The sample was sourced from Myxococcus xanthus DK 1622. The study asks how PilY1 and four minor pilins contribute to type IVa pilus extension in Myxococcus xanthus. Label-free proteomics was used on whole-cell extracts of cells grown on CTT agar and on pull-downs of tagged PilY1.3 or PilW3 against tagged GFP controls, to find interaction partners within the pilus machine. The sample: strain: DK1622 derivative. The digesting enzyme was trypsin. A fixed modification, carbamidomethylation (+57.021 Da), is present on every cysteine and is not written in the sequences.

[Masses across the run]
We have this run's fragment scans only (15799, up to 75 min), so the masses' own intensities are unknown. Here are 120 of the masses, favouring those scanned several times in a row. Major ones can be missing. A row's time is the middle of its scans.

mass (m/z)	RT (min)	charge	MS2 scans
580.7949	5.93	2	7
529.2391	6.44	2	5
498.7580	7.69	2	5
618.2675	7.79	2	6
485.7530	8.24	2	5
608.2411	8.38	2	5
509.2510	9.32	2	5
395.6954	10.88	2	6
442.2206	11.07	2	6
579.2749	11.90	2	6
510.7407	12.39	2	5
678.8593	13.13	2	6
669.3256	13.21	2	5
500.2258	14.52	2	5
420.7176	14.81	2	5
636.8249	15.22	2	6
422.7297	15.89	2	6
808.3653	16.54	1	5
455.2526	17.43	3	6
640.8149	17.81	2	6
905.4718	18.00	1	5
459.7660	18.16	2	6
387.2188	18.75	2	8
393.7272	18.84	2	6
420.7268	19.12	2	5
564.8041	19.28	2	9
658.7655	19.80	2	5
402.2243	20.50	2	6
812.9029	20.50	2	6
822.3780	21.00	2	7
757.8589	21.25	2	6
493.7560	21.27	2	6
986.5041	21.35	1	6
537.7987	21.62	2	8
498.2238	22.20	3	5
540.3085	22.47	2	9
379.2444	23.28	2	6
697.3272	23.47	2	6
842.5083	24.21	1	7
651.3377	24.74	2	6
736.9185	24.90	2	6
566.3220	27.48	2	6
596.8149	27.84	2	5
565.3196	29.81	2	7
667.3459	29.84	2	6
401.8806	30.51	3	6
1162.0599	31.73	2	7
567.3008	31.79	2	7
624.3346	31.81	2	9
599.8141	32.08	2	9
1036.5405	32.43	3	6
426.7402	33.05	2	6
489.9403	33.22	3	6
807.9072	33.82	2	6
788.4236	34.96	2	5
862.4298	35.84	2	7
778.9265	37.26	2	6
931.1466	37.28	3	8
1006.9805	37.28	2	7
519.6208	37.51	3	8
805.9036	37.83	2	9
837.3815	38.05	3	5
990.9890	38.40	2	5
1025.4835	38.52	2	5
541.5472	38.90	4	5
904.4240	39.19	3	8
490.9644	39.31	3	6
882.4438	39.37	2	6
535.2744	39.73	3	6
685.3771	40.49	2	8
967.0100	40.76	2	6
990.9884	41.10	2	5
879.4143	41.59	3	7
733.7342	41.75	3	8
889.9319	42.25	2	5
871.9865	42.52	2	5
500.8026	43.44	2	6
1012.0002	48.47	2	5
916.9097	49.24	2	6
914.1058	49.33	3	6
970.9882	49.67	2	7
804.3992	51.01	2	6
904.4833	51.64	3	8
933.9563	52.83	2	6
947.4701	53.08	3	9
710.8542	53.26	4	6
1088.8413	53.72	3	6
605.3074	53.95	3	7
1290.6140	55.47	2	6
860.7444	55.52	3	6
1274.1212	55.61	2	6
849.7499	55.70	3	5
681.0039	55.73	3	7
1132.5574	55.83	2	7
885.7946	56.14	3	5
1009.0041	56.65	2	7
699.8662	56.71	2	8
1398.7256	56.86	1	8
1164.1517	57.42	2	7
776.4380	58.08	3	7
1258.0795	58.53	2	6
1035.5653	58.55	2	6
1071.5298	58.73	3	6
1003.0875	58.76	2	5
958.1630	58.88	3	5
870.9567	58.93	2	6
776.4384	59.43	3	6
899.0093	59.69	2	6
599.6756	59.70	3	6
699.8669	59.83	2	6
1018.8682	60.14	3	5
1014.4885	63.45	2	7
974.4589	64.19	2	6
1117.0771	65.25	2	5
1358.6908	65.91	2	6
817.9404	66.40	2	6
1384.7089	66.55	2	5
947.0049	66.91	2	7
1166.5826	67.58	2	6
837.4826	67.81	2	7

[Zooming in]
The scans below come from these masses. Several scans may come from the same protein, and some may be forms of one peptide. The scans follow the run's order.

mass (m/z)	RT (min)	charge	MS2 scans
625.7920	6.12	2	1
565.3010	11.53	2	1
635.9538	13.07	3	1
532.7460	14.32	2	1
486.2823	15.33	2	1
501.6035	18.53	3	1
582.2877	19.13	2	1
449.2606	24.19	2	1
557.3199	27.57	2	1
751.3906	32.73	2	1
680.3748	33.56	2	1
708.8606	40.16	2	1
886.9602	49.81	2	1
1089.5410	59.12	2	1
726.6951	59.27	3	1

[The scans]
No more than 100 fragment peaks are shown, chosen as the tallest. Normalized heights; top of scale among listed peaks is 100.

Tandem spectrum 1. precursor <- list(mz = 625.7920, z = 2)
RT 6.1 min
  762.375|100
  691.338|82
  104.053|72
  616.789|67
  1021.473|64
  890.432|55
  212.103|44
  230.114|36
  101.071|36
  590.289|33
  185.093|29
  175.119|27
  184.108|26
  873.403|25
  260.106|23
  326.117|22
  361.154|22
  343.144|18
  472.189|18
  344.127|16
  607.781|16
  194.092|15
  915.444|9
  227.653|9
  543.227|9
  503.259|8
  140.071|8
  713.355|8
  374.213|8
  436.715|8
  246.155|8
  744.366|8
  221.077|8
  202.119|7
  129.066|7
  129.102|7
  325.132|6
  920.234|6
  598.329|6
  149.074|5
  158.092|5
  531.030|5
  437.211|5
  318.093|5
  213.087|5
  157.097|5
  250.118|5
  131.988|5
Ranking:
1) QTMQATSEQAR (99%)
Source protein: Methyl-accepting chemotaxis protein (MXAN_6962, Q1CWZ6)
Assignments: 175.119 y1 +R; 246.155 y2 +A; 374.213 y3 +Q; 503.259 y4 +E; 590.289 y5 +S; 691.338 y6 +T; 762.375 y7 +A; 890.432 y8 +Q; 1021.473 y9 +M; 230.114 b2 +QT; 361.154 b3 +M; 158.092 y1-NH3; 744.366 y7-H2O; 873.403 y8-NH3; 436.715 y8-H2O²⁺; 437.211 y8-NH3²⁺; 212.103 b2-H2O; 213.087 b2-NH3; 343.144 b3-H2O; 344.127 b3-NH3; 472.189 b4-NH3; 543.227 b5-NH3; 101.071 a1; 202.119 a2; 616.789 parent-H2O²⁺; 260.106 internal MQ; 104.053 imm(M)

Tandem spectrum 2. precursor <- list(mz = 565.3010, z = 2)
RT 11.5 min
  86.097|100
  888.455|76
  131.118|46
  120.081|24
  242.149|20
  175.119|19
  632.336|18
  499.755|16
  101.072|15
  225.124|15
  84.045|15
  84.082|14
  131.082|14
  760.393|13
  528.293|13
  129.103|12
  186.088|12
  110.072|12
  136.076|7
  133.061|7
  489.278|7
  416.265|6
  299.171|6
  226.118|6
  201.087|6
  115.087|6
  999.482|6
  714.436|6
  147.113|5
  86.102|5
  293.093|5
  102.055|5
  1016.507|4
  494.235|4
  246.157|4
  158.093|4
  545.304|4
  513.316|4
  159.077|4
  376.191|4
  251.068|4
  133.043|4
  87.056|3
Ranking:
1) LQGAQSEGLAR (99%)
Source protein: Methyl-accepting chemotaxis protein (MXAN_6962, Q1CWZ6)
Assignments: 175.119 y1 +R; 246.157 y2 +A; 416.265 y4 +GL; 545.304 y5 +E; 632.336 y6 +S; 760.393 y7 +Q; 888.455 y9 +GA; 1016.507 y10 +Q; 242.149 b2 +LQ; 299.171 b3 +G; 158.093 y1-NH3; 999.482 y10-NH3; 499.755 y10-H2O²⁺; 225.124 b2-NH3; 186.088 internal QG; 84.045 imm(E-H2O); 86.097 imm(L/I); 101.072 imm(Q); 102.055 imm(E)

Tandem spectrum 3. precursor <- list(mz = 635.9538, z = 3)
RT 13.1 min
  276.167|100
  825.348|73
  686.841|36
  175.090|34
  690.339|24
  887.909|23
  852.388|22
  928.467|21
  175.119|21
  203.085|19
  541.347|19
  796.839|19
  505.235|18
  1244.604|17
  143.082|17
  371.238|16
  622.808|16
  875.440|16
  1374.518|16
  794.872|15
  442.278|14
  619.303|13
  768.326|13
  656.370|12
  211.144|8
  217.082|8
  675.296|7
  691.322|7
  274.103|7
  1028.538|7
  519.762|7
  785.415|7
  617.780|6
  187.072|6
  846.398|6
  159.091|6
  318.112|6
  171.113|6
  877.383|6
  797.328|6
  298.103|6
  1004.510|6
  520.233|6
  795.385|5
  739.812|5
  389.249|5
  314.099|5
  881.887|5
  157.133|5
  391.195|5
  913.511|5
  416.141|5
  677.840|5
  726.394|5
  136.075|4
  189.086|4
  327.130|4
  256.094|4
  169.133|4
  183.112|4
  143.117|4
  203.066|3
Ranking:
1) MADSEGASEDKEDVAPVR (99%)
Source protein: HAMP domain protein (MXAN_4562, Q1D3P3)
Assignments: 175.119 y1 +R; 371.238 y3 +PV; 442.278 y4 +A; 541.347 y5 +V; 656.370 y6 +D; 785.415 y7 +E; 913.511 y8 +K; 1028.538 y9 +D; 1244.604 y11 +SE; 622.808 y11²⁺; 686.841 y13²⁺ +GA; 794.872 y15²⁺ +SE; 852.388 y16²⁺ +D; 887.909 y17²⁺ +A; 203.085 b2 +MA; 318.112 b3 +D; 677.840 y13-H2O²⁺; 175.090 a2; 256.094 internal ADS-H2O; 274.103 internal ADS

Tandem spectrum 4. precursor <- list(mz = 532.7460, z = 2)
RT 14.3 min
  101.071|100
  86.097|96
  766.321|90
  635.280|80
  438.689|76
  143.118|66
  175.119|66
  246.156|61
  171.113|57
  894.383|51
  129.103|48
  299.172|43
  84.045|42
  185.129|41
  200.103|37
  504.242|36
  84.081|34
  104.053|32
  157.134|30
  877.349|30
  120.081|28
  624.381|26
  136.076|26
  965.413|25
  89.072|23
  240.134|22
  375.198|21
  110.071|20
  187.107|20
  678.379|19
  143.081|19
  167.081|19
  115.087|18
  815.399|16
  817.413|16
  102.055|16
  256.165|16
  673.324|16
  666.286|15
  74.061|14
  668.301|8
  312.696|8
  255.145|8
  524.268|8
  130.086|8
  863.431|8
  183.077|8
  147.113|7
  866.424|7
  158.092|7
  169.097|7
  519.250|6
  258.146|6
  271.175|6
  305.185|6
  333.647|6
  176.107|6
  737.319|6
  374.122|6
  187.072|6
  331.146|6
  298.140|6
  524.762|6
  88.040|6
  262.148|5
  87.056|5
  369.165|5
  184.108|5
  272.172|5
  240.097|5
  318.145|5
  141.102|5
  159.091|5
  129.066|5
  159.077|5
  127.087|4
Ranking:
1) VAQMMEEAR (99%)
Source protein: Methyl-accepting chemotaxis protein (MXAN_6962, Q1CWZ6)
Assignments: 175.119 y1 +R; 246.156 y2 +A; 375.198 y3 +E; 504.242 y4 +E; 635.280 y5 +M; 318.145 y5²⁺; 766.321 y6 +M; 894.383 y7 +Q; 965.413 y8 +A; 171.113 b2 +VA; 299.172 b3 +Q; 158.092 y1-NH3; 877.349 y7-NH3; 438.689 y7-H2O²⁺; 143.118 a2; 271.175 a3; 200.103 internal AQ; 331.146 internal AQM; 84.045 imm(E-H2O); 101.071 imm(Q); 102.055 imm(E); 104.053 imm(M)

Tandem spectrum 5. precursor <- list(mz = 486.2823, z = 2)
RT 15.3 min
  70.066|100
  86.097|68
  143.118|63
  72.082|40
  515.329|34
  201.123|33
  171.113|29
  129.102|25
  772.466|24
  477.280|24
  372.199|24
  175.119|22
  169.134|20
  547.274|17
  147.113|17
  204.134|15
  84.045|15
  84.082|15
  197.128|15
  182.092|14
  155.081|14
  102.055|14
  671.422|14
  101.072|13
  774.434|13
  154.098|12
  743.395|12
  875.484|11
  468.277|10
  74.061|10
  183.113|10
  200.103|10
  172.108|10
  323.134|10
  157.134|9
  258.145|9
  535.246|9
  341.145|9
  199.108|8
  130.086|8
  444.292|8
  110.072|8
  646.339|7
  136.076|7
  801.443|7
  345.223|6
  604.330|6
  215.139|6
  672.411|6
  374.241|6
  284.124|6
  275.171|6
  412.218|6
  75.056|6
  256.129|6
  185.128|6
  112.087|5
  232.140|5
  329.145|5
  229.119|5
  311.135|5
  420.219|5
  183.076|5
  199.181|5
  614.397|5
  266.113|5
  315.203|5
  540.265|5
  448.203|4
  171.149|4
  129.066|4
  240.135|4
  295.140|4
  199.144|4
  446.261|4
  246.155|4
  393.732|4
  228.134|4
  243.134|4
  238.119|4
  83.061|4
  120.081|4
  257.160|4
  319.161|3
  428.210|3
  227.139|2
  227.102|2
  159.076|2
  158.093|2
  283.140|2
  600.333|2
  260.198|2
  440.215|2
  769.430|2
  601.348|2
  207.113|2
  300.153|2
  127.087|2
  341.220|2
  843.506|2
Ranking:
1) QATGVAVVAR (90%)
Source protein: Methyl-accepting chemotaxis protein (MXAN_6962, Q1CWZ6)
Assignments: 175.119 y1 +R; 246.155 y2 +A; 345.223 y3 +V; 444.292 y4 +V; 515.329 y5 +A; 614.397 y6 +V; 671.422 y7 +G; 772.466 y8 +T; 843.506 y9 +A; 200.103 b2 +QA; 158.093 y1-NH3; 182.092 b2-H2O; 183.076 b2-NH3; 283.140 b3-H2O; 284.124 b3-NH3; 341.145 b4-NH3; 440.215 b5-NH3; 101.072 a1; 172.108 a2; 477.280 parent-H2O²⁺; 228.134 internal GVA; 240.135 internal TGV-H2O; 258.145 internal TGV; 341.220 internal AVVA; 72.082 imm(V); 74.061 imm(T); 84.045 imm(Q-NH3); 112.087 imm(R-NH3)

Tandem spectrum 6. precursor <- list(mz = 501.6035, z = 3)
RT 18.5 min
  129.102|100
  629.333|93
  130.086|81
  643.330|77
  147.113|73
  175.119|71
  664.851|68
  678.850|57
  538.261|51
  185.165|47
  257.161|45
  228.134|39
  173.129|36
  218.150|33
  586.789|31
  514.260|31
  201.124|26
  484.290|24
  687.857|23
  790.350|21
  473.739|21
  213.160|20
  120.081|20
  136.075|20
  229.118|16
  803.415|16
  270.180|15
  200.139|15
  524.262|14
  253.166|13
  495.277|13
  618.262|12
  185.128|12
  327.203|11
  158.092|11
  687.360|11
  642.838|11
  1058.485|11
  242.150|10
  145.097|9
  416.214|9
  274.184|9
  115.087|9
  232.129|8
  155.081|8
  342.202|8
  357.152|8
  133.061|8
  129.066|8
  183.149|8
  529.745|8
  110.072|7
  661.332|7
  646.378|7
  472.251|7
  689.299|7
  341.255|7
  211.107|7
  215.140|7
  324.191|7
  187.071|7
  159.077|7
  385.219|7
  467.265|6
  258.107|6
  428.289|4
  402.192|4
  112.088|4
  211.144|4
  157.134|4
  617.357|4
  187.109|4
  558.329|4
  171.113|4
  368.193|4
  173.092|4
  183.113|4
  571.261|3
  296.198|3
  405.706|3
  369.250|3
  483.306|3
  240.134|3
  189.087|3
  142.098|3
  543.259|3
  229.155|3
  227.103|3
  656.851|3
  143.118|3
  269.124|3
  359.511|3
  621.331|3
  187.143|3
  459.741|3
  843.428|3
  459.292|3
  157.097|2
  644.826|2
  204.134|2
Ranking:
1) LREDFEREPLAK (98%)
Source protein: Uncharacterized protein (MXAN_4011, Q1D582)
Assignments: 147.113 y1 +K; 218.150 y2 +A; 428.289 y4 +PL; 495.277 y8²⁺; 514.260 b4; 661.332 b5 +F; 473.739 b7²⁺ +ER; 538.261 b8²⁺ +E; 586.789 b9²⁺ +P; 643.330 b10²⁺ +L; 678.850 b11²⁺ +A; 129.102 y1-H2O; 130.086 y1-NH3; 200.139 y2-H2O; 201.124 y2-NH3; 253.166 b2-NH3; 1058.485 b8-NH3; 529.745 b8-NH3²⁺; 112.088 imm(R-NH3); 120.081 imm(F)

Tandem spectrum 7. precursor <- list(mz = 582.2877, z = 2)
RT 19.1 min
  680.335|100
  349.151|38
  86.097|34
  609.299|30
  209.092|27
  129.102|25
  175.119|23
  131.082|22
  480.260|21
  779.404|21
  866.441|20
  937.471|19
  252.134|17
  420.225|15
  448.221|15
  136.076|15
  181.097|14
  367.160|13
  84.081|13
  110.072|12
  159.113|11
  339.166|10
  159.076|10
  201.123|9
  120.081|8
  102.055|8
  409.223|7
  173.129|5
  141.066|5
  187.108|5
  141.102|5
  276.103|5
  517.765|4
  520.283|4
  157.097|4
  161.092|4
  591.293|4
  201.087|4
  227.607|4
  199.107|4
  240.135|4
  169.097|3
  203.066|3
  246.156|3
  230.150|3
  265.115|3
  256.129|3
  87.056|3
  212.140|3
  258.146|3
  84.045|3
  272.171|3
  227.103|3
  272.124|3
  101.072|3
Ranking:
1) EPASVAEAYAR (99%)
Source protein: Uncharacterized protein (MXAN_4011, Q1D582)
Assignments: 175.119 y1 +R; 246.156 y2 +A; 409.223 y3 +Y; 480.260 y4 +A; 609.299 y5 +E; 680.335 y6 +A; 779.404 y7 +V; 866.441 y8 +S; 937.471 y9 +A; 517.765 y10²⁺ +P; 227.103 b2 +EP; 591.293 y5-H2O; 209.092 b2-H2O; 367.160 b4-H2O; 102.055 a1; 199.107 a2; 131.082 internal AS-CO; 141.066 internal AS-H2O; 141.102 internal PA-CO; 159.076 internal AS; 159.113 internal SV-CO; 169.097 internal PA; 187.108 internal SV; 201.087 internal AE; 240.135 internal ASV-H2O; 256.129 internal PAS; 258.146 internal ASV; 272.124 internal AEA; 84.045 imm(E-H2O); 136.076 imm(Y)

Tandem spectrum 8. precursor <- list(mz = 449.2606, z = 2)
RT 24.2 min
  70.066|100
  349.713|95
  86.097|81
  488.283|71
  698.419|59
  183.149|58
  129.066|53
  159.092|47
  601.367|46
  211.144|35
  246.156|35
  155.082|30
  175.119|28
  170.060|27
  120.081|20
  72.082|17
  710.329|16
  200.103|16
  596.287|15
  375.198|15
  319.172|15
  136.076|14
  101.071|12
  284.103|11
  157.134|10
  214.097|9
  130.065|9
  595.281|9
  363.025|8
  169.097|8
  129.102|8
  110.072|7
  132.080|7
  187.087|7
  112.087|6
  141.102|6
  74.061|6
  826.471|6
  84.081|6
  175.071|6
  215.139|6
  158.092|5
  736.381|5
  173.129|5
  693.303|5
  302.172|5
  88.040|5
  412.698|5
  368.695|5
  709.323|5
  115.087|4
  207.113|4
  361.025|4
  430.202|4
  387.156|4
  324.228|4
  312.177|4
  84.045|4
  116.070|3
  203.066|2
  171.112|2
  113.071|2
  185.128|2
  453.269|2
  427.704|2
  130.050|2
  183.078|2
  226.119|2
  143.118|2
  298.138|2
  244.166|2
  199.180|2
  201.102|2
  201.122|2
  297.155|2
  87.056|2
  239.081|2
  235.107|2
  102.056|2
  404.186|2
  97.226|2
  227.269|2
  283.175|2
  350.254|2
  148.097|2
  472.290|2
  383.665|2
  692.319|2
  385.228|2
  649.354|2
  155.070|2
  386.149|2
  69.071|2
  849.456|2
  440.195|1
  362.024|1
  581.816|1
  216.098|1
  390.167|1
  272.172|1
Ranking:
1) AGAPLLEAR (99%)
Source protein: Uncharacterized protein (MXAN_4011, Q1D582)
Assignments: 175.119 y1 +R; 246.156 y2 +A; 375.198 y3 +E; 488.283 y4 +L; 601.367 y5 +L; 698.419 y6 +P; 349.713 y6²⁺; 385.228 y7²⁺ +A; 826.471 y8 +G; 129.066 b2 +AG; 200.103 b3 +A; 297.155 b4 +P; 158.092 y1-NH3; 101.071 a2; 141.102 internal AP-CO; 169.097 internal AP; 183.149 internal PL-CO; 211.144 internal PL; 226.119 internal GAP; 324.228 internal PLL; 453.269 internal PLLE; 70.066 imm(P); 84.045 imm(E-H2O); 86.097 imm(L/I); 102.056 imm(E); 112.087 imm(R-NH3)

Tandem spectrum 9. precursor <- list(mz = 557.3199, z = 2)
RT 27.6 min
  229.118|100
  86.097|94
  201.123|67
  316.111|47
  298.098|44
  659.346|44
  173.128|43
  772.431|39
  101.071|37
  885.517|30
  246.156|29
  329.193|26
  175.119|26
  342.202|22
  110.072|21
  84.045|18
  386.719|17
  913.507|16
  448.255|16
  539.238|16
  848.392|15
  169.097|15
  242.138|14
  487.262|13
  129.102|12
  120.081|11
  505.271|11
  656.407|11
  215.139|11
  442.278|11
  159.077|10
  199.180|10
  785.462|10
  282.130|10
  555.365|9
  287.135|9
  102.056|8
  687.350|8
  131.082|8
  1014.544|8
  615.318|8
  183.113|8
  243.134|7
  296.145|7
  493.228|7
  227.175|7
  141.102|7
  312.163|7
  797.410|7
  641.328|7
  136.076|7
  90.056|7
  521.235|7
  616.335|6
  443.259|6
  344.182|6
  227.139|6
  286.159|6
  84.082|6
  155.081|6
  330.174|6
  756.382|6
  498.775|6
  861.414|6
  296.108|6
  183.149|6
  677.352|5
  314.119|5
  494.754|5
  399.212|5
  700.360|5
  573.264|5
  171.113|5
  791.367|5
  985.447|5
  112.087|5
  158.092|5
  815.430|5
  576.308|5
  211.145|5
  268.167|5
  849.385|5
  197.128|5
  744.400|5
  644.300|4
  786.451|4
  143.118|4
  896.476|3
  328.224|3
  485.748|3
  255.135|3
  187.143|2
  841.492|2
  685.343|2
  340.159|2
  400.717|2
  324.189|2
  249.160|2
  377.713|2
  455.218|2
Ranking:
1) TVQETLLPGR (90%)
Source protein: HAMP domain protein (MXAN_4562, Q1D3P3)
Assignments: 175.119 y1 +R; 329.193 y3 +PG; 442.278 y4 +L; 555.365 y5 +L; 656.407 y6 +T; 785.462 y7 +E; 913.507 y8 +Q; 201.123 b2 +TV; 158.092 y1-NH3; 312.163 y3-NH3; 896.476 y8-NH3; 448.255 y8-H2O²⁺; 183.113 b2-H2O; 173.128 a2; 268.167 internal LPG; 328.224 internal TLL; 344.182 internal ETL; 84.045 imm(E-H2O); 86.097 imm(L/I); 101.071 imm(Q); 102.056 imm(E); 112.087 imm(R-NH3)

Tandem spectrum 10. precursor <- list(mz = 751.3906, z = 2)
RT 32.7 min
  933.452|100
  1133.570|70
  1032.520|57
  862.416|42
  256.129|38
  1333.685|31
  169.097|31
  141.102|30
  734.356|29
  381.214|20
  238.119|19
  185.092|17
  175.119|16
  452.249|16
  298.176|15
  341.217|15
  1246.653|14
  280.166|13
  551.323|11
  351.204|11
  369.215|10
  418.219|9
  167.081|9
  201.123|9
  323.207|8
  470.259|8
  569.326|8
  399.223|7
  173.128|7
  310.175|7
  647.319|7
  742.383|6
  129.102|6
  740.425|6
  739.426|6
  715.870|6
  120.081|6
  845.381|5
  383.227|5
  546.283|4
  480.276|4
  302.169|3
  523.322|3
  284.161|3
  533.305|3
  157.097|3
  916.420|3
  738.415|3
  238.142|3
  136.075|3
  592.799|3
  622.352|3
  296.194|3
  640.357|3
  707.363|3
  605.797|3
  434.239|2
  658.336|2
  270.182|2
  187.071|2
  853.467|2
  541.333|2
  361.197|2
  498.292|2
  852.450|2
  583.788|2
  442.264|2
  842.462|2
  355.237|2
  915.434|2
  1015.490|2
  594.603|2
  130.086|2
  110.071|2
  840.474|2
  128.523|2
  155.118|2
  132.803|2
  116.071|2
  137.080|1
Ranking:
1) APSLTVAQSTQGWR (99%)
Source protein: Uncharacterized protein (MXAN_4011, Q1D582)
Assignments: 175.119 y1 +R; 361.197 y2 +W; 418.219 y3 +G; 546.283 y4 +Q; 647.319 y5 +T; 734.356 y6 +S; 862.416 y7 +Q; 933.452 y8 +A; 1032.520 y9 +V; 1133.570 y10 +T; 1246.653 y11 +L; 1333.685 y12 +S; 715.870 y13²⁺ +P; 169.097 b2 +AP; 256.129 b3 +S; 369.215 b4 +L; 470.259 b5 +T; 569.326 b6 +V; 845.381 y7-NH3; 915.434 y8-H2O; 916.420 y8-NH3; 1015.490 y9-NH3; 658.336 y12-H2O²⁺; 707.363 y13-NH3²⁺; 238.119 b3-H2O; 351.204 b4-H2O; 452.249 b5-H2O; 551.323 b6-H2O; 622.352 b7-H2O; 141.102 a2; 341.217 a4; 442.264 a5; 541.333 a6; 742.383 parent-H2O²⁺; 157.097 internal PS-CO; 167.081 internal PS-H2O; 173.128 internal SL-CO; 185.092 internal PS; 201.123 internal SL; 280.166 internal PSL-H2O; 284.161 internal SLT-H2O; 298.176 internal PSL; 302.169 internal SLT; 399.223 internal PSLT; 498.292 internal PSLTV

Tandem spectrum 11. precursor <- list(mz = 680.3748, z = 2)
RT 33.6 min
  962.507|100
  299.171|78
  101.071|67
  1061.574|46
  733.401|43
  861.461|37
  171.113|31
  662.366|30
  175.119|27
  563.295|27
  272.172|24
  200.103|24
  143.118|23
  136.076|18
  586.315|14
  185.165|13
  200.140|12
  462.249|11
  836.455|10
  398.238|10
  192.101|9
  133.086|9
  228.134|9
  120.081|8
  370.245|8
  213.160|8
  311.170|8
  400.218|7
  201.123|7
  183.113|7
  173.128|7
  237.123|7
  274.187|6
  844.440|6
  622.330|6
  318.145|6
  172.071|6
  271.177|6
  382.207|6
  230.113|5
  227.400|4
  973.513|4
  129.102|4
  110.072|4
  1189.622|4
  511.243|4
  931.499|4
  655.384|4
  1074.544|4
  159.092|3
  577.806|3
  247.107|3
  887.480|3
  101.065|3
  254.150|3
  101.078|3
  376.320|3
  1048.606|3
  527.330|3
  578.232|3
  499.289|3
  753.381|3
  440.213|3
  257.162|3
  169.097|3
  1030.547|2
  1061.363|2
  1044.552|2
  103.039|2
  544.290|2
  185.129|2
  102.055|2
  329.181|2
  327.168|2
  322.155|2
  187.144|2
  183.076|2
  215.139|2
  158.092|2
Ranking:
1) VAQVTQAVTGMVR (99%)
Source protein: Methyl-accepting chemotaxis protein (MXAN_6962, Q1CWZ6)
Assignments: 175.119 y1 +R; 274.187 y2 +V; 462.249 y4 +GM; 563.295 y5 +T; 662.366 y6 +V; 733.401 y7 +A; 861.461 y8 +Q; 962.507 y9 +T; 1061.574 y10 +V; 171.113 b2 +VA; 299.171 b3 +Q; 398.238 b4 +V; 499.289 b5 +T; 158.092 y1-NH3; 257.162 y2-NH3; 844.440 y8-NH3; 1044.552 y10-NH3; 586.315 y11-H2O²⁺; 622.330 y12-NH3²⁺; 143.118 a2; 271.177 a3; 370.245 a4; 173.128 internal VT-CO; 183.113 internal VT-H2O; 200.103 internal AQ; 200.140 internal QV-CO; 201.123 internal VT; 228.134 internal QV; 230.113 internal TQ; 311.170 internal QVT-H2O; 329.181 internal QVT; 400.218 internal AQVT; 101.071 imm(Q)

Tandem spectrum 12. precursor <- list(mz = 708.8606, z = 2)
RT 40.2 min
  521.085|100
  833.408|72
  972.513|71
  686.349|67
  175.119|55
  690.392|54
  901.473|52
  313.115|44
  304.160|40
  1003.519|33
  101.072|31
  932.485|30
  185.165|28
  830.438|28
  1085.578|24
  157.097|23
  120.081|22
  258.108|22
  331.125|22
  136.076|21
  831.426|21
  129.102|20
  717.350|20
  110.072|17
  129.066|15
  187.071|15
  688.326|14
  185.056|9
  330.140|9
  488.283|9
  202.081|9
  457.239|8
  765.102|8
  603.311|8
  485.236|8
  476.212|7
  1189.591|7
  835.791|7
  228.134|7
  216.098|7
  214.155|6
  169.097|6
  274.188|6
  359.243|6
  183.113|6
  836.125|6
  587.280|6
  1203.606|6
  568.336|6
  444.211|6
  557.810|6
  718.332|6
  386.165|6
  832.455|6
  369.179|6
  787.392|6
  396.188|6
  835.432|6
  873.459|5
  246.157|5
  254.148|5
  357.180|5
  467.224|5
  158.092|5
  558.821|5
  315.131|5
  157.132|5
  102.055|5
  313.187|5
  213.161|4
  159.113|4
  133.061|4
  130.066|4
Ranking:
1) VGAGEAVFPLGDER (99%)
Source protein: Uncharacterized protein (MXAN_4011, Q1D582)
Assignments: 175.119 y1 +R; 304.160 y2 +E; 476.212 y4 +GD; 686.349 y6 +PL; 833.408 y7 +F; 932.485 y8 +V; 1003.519 y9 +A; 1189.591 y11 +GE; 157.097 b2 +VG; 228.134 b3 +A; 485.236 b6 +GEA; 158.092 y1-NH3; 396.188 b5-H2O; 467.224 b6-H2O; 129.102 a2; 457.239 a6; 258.108 internal AGE; 315.131 internal GAGE; 357.180 internal GEAV; 102.055 imm(E); 120.081 imm(F)

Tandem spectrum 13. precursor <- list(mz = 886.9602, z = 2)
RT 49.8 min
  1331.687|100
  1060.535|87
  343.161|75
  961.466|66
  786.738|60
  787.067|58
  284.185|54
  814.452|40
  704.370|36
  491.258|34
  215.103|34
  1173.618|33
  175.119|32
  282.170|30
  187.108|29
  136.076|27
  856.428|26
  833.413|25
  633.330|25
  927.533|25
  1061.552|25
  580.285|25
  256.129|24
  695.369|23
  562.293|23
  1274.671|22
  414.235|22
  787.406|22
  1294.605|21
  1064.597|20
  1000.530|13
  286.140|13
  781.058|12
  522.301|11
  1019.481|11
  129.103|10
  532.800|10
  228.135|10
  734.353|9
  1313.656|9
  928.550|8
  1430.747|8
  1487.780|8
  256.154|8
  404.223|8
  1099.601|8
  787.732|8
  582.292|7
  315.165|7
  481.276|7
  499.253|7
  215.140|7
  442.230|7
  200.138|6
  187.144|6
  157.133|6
Ranking:
1) DVAGVGTLVQEAAASTQR (99%)
Source protein: Methyl-accepting chemotaxis protein (MXAN_6962, Q1CWZ6)
Assignments: 175.119 y1 +R; 404.223 y3 +TQ; 491.258 y4 +S; 562.293 y5 +A; 633.330 y6 +A; 704.370 y7 +A; 833.413 y8 +E; 961.466 y9 +Q; 1060.535 y10 +V; 1173.618 y11 +L; 1274.671 y12 +T; 1331.687 y13 +G; 1430.747 y14 +V; 1487.780 y15 +G; 215.103 b2 +DV; 286.140 b3 +A; 343.161 b4 +G; 442.230 b5 +V; 499.253 b6 +G; 582.292 b7-H2O; 695.369 b8-H2O; 187.108 a2; 315.165 a4; 414.235 a5; 187.144 internal TL-CO; 200.138 internal VQ-CO; 215.140 internal TL; 228.135 internal VQ

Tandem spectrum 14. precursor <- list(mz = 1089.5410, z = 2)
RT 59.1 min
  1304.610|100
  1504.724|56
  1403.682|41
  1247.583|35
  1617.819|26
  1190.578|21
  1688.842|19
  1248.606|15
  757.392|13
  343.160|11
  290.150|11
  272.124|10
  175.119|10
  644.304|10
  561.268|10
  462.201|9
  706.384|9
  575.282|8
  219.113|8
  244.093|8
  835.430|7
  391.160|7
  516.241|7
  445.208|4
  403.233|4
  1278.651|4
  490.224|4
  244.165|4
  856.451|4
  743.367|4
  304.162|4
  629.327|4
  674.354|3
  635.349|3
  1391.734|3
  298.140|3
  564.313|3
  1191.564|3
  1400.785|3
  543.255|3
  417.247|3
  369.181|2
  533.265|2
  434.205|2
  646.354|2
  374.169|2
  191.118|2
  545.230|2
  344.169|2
Ranking:
1) VGDAFALTVGGPEEEAAFLER (99%)
Source protein: Uncharacterized protein (MXAN_4011, Q1D582)
Assignments: 175.119 y1 +R; 304.162 y2 +E; 417.247 y3 +L; 564.313 y4 +F; 635.349 y5 +A; 706.384 y6 +A; 835.430 y7 +E; 1190.578 y10 +PEE; 1247.583 y11 +G; 1304.610 y12 +G; 1403.682 y13 +V; 1504.724 y14 +T; 1617.819 y15 +L; 1688.842 y16 +A; 272.124 b3 +VGD; 343.160 b4 +A; 490.224 b5 +F; 561.268 b6 +A; 674.354 b7 +L; 644.304 y12-NH3²⁺; 543.255 b6-H2O; 757.392 b8-H2O; 856.451 b9-H2O; 646.354 a7; 191.118 internal AF-CO; 219.113 internal AF; 244.093 internal GDA; 290.150 internal AFA; 391.160 internal GDAF; 403.233 internal AFAL

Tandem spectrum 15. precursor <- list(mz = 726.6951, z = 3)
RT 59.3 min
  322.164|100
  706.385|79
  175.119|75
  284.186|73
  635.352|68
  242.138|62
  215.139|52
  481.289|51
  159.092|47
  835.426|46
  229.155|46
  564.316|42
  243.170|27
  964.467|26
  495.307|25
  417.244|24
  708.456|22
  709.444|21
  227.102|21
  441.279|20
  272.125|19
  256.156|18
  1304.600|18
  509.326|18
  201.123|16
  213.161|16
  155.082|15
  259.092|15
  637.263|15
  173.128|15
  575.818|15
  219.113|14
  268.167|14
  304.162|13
Same neutral mass as scan 14, in a different charge state and at about the same time. The peaks in common include that scan's y1, y2, y3, y4, y5, y6, y7 and y12.
Ranking:
1) VGDAFALTVGGPEEEAAFLER (99%)
Source protein: Uncharacterized protein (MXAN_4011, Q1D582)
Assignments: 175.119 y1 +R; 304.162 y2 +E; 417.244 y3 +L; 564.316 y4 +F; 635.352 y5 +A; 706.385 y6 +A; 835.426 y7 +E; 964.467 y8 +E; 1304.600 y12; 272.125 b3 +VGD

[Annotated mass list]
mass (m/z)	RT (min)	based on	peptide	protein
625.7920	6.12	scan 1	QTMQATSEQAR	Methyl-accepting chemotaxis protein (Q1CWZ6)
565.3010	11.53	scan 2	LQGAQSEGLAR	Methyl-accepting chemotaxis protein (Q1CWZ6)
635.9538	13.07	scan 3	MADSEGASEDKEDVAPVR	HAMP domain protein (Q1D3P3)
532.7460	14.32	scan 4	VAQMMEEAR	Methyl-accepting chemotaxis protein (Q1CWZ6)
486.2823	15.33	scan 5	QATGVAVVAR	Methyl-accepting chemotaxis protein (Q1CWZ6)
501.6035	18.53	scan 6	LREDFEREPLAK	Uncharacterized protein (Q1D582)
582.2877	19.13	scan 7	EPASVAEAYAR	Uncharacterized protein (Q1D582)
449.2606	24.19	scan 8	AGAPLLEAR	Uncharacterized protein (Q1D582)
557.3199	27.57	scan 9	TVQETLLPGR	HAMP domain protein (Q1D3P3)
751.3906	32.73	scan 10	APSLTVAQSTQGWR	Uncharacterized protein (Q1D582)
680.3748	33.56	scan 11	VAQVTQAVTGMVR	Methyl-accepting chemotaxis protein (Q1CWZ6)
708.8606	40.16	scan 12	VGAGEAVFPLGDER	Uncharacterized protein (Q1D582)
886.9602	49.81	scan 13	DVAGVGTLVQEAAASTQR	Methyl-accepting chemotaxis protein (Q1CWZ6)
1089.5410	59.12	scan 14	VGDAFALTVGGPEEEAAFLER	Uncharacterized protein (Q1D582)
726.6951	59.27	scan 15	VGDAFALTVGGPEEEAAFLER	Uncharacterized protein (Q1D582)

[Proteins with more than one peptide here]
- Scans 1, 2, 4, 5, 11 and 13: 6 peptides of Methyl-accepting chemotaxis protein (MXAN_6962, Q1CWZ6). These scans cover residues 179-191, 308-316, 531-541, 598-615, 721-730 and 787-797 of its 821 residues.
- Scans 3 and 9: 2 peptides of HAMP domain protein (MXAN_4562, Q1D3P3). These scans cover residues 179-196 and 352-361 of its 591 residues.
- Scans 6, 7, 8, 10, 12, 14 and 15: 6 peptides of Uncharacterized protein (MXAN_4011, Q1D582). These scans cover residues 44-54, 61-81, 97-119, 165-176 and 192-205 of its 222 residues.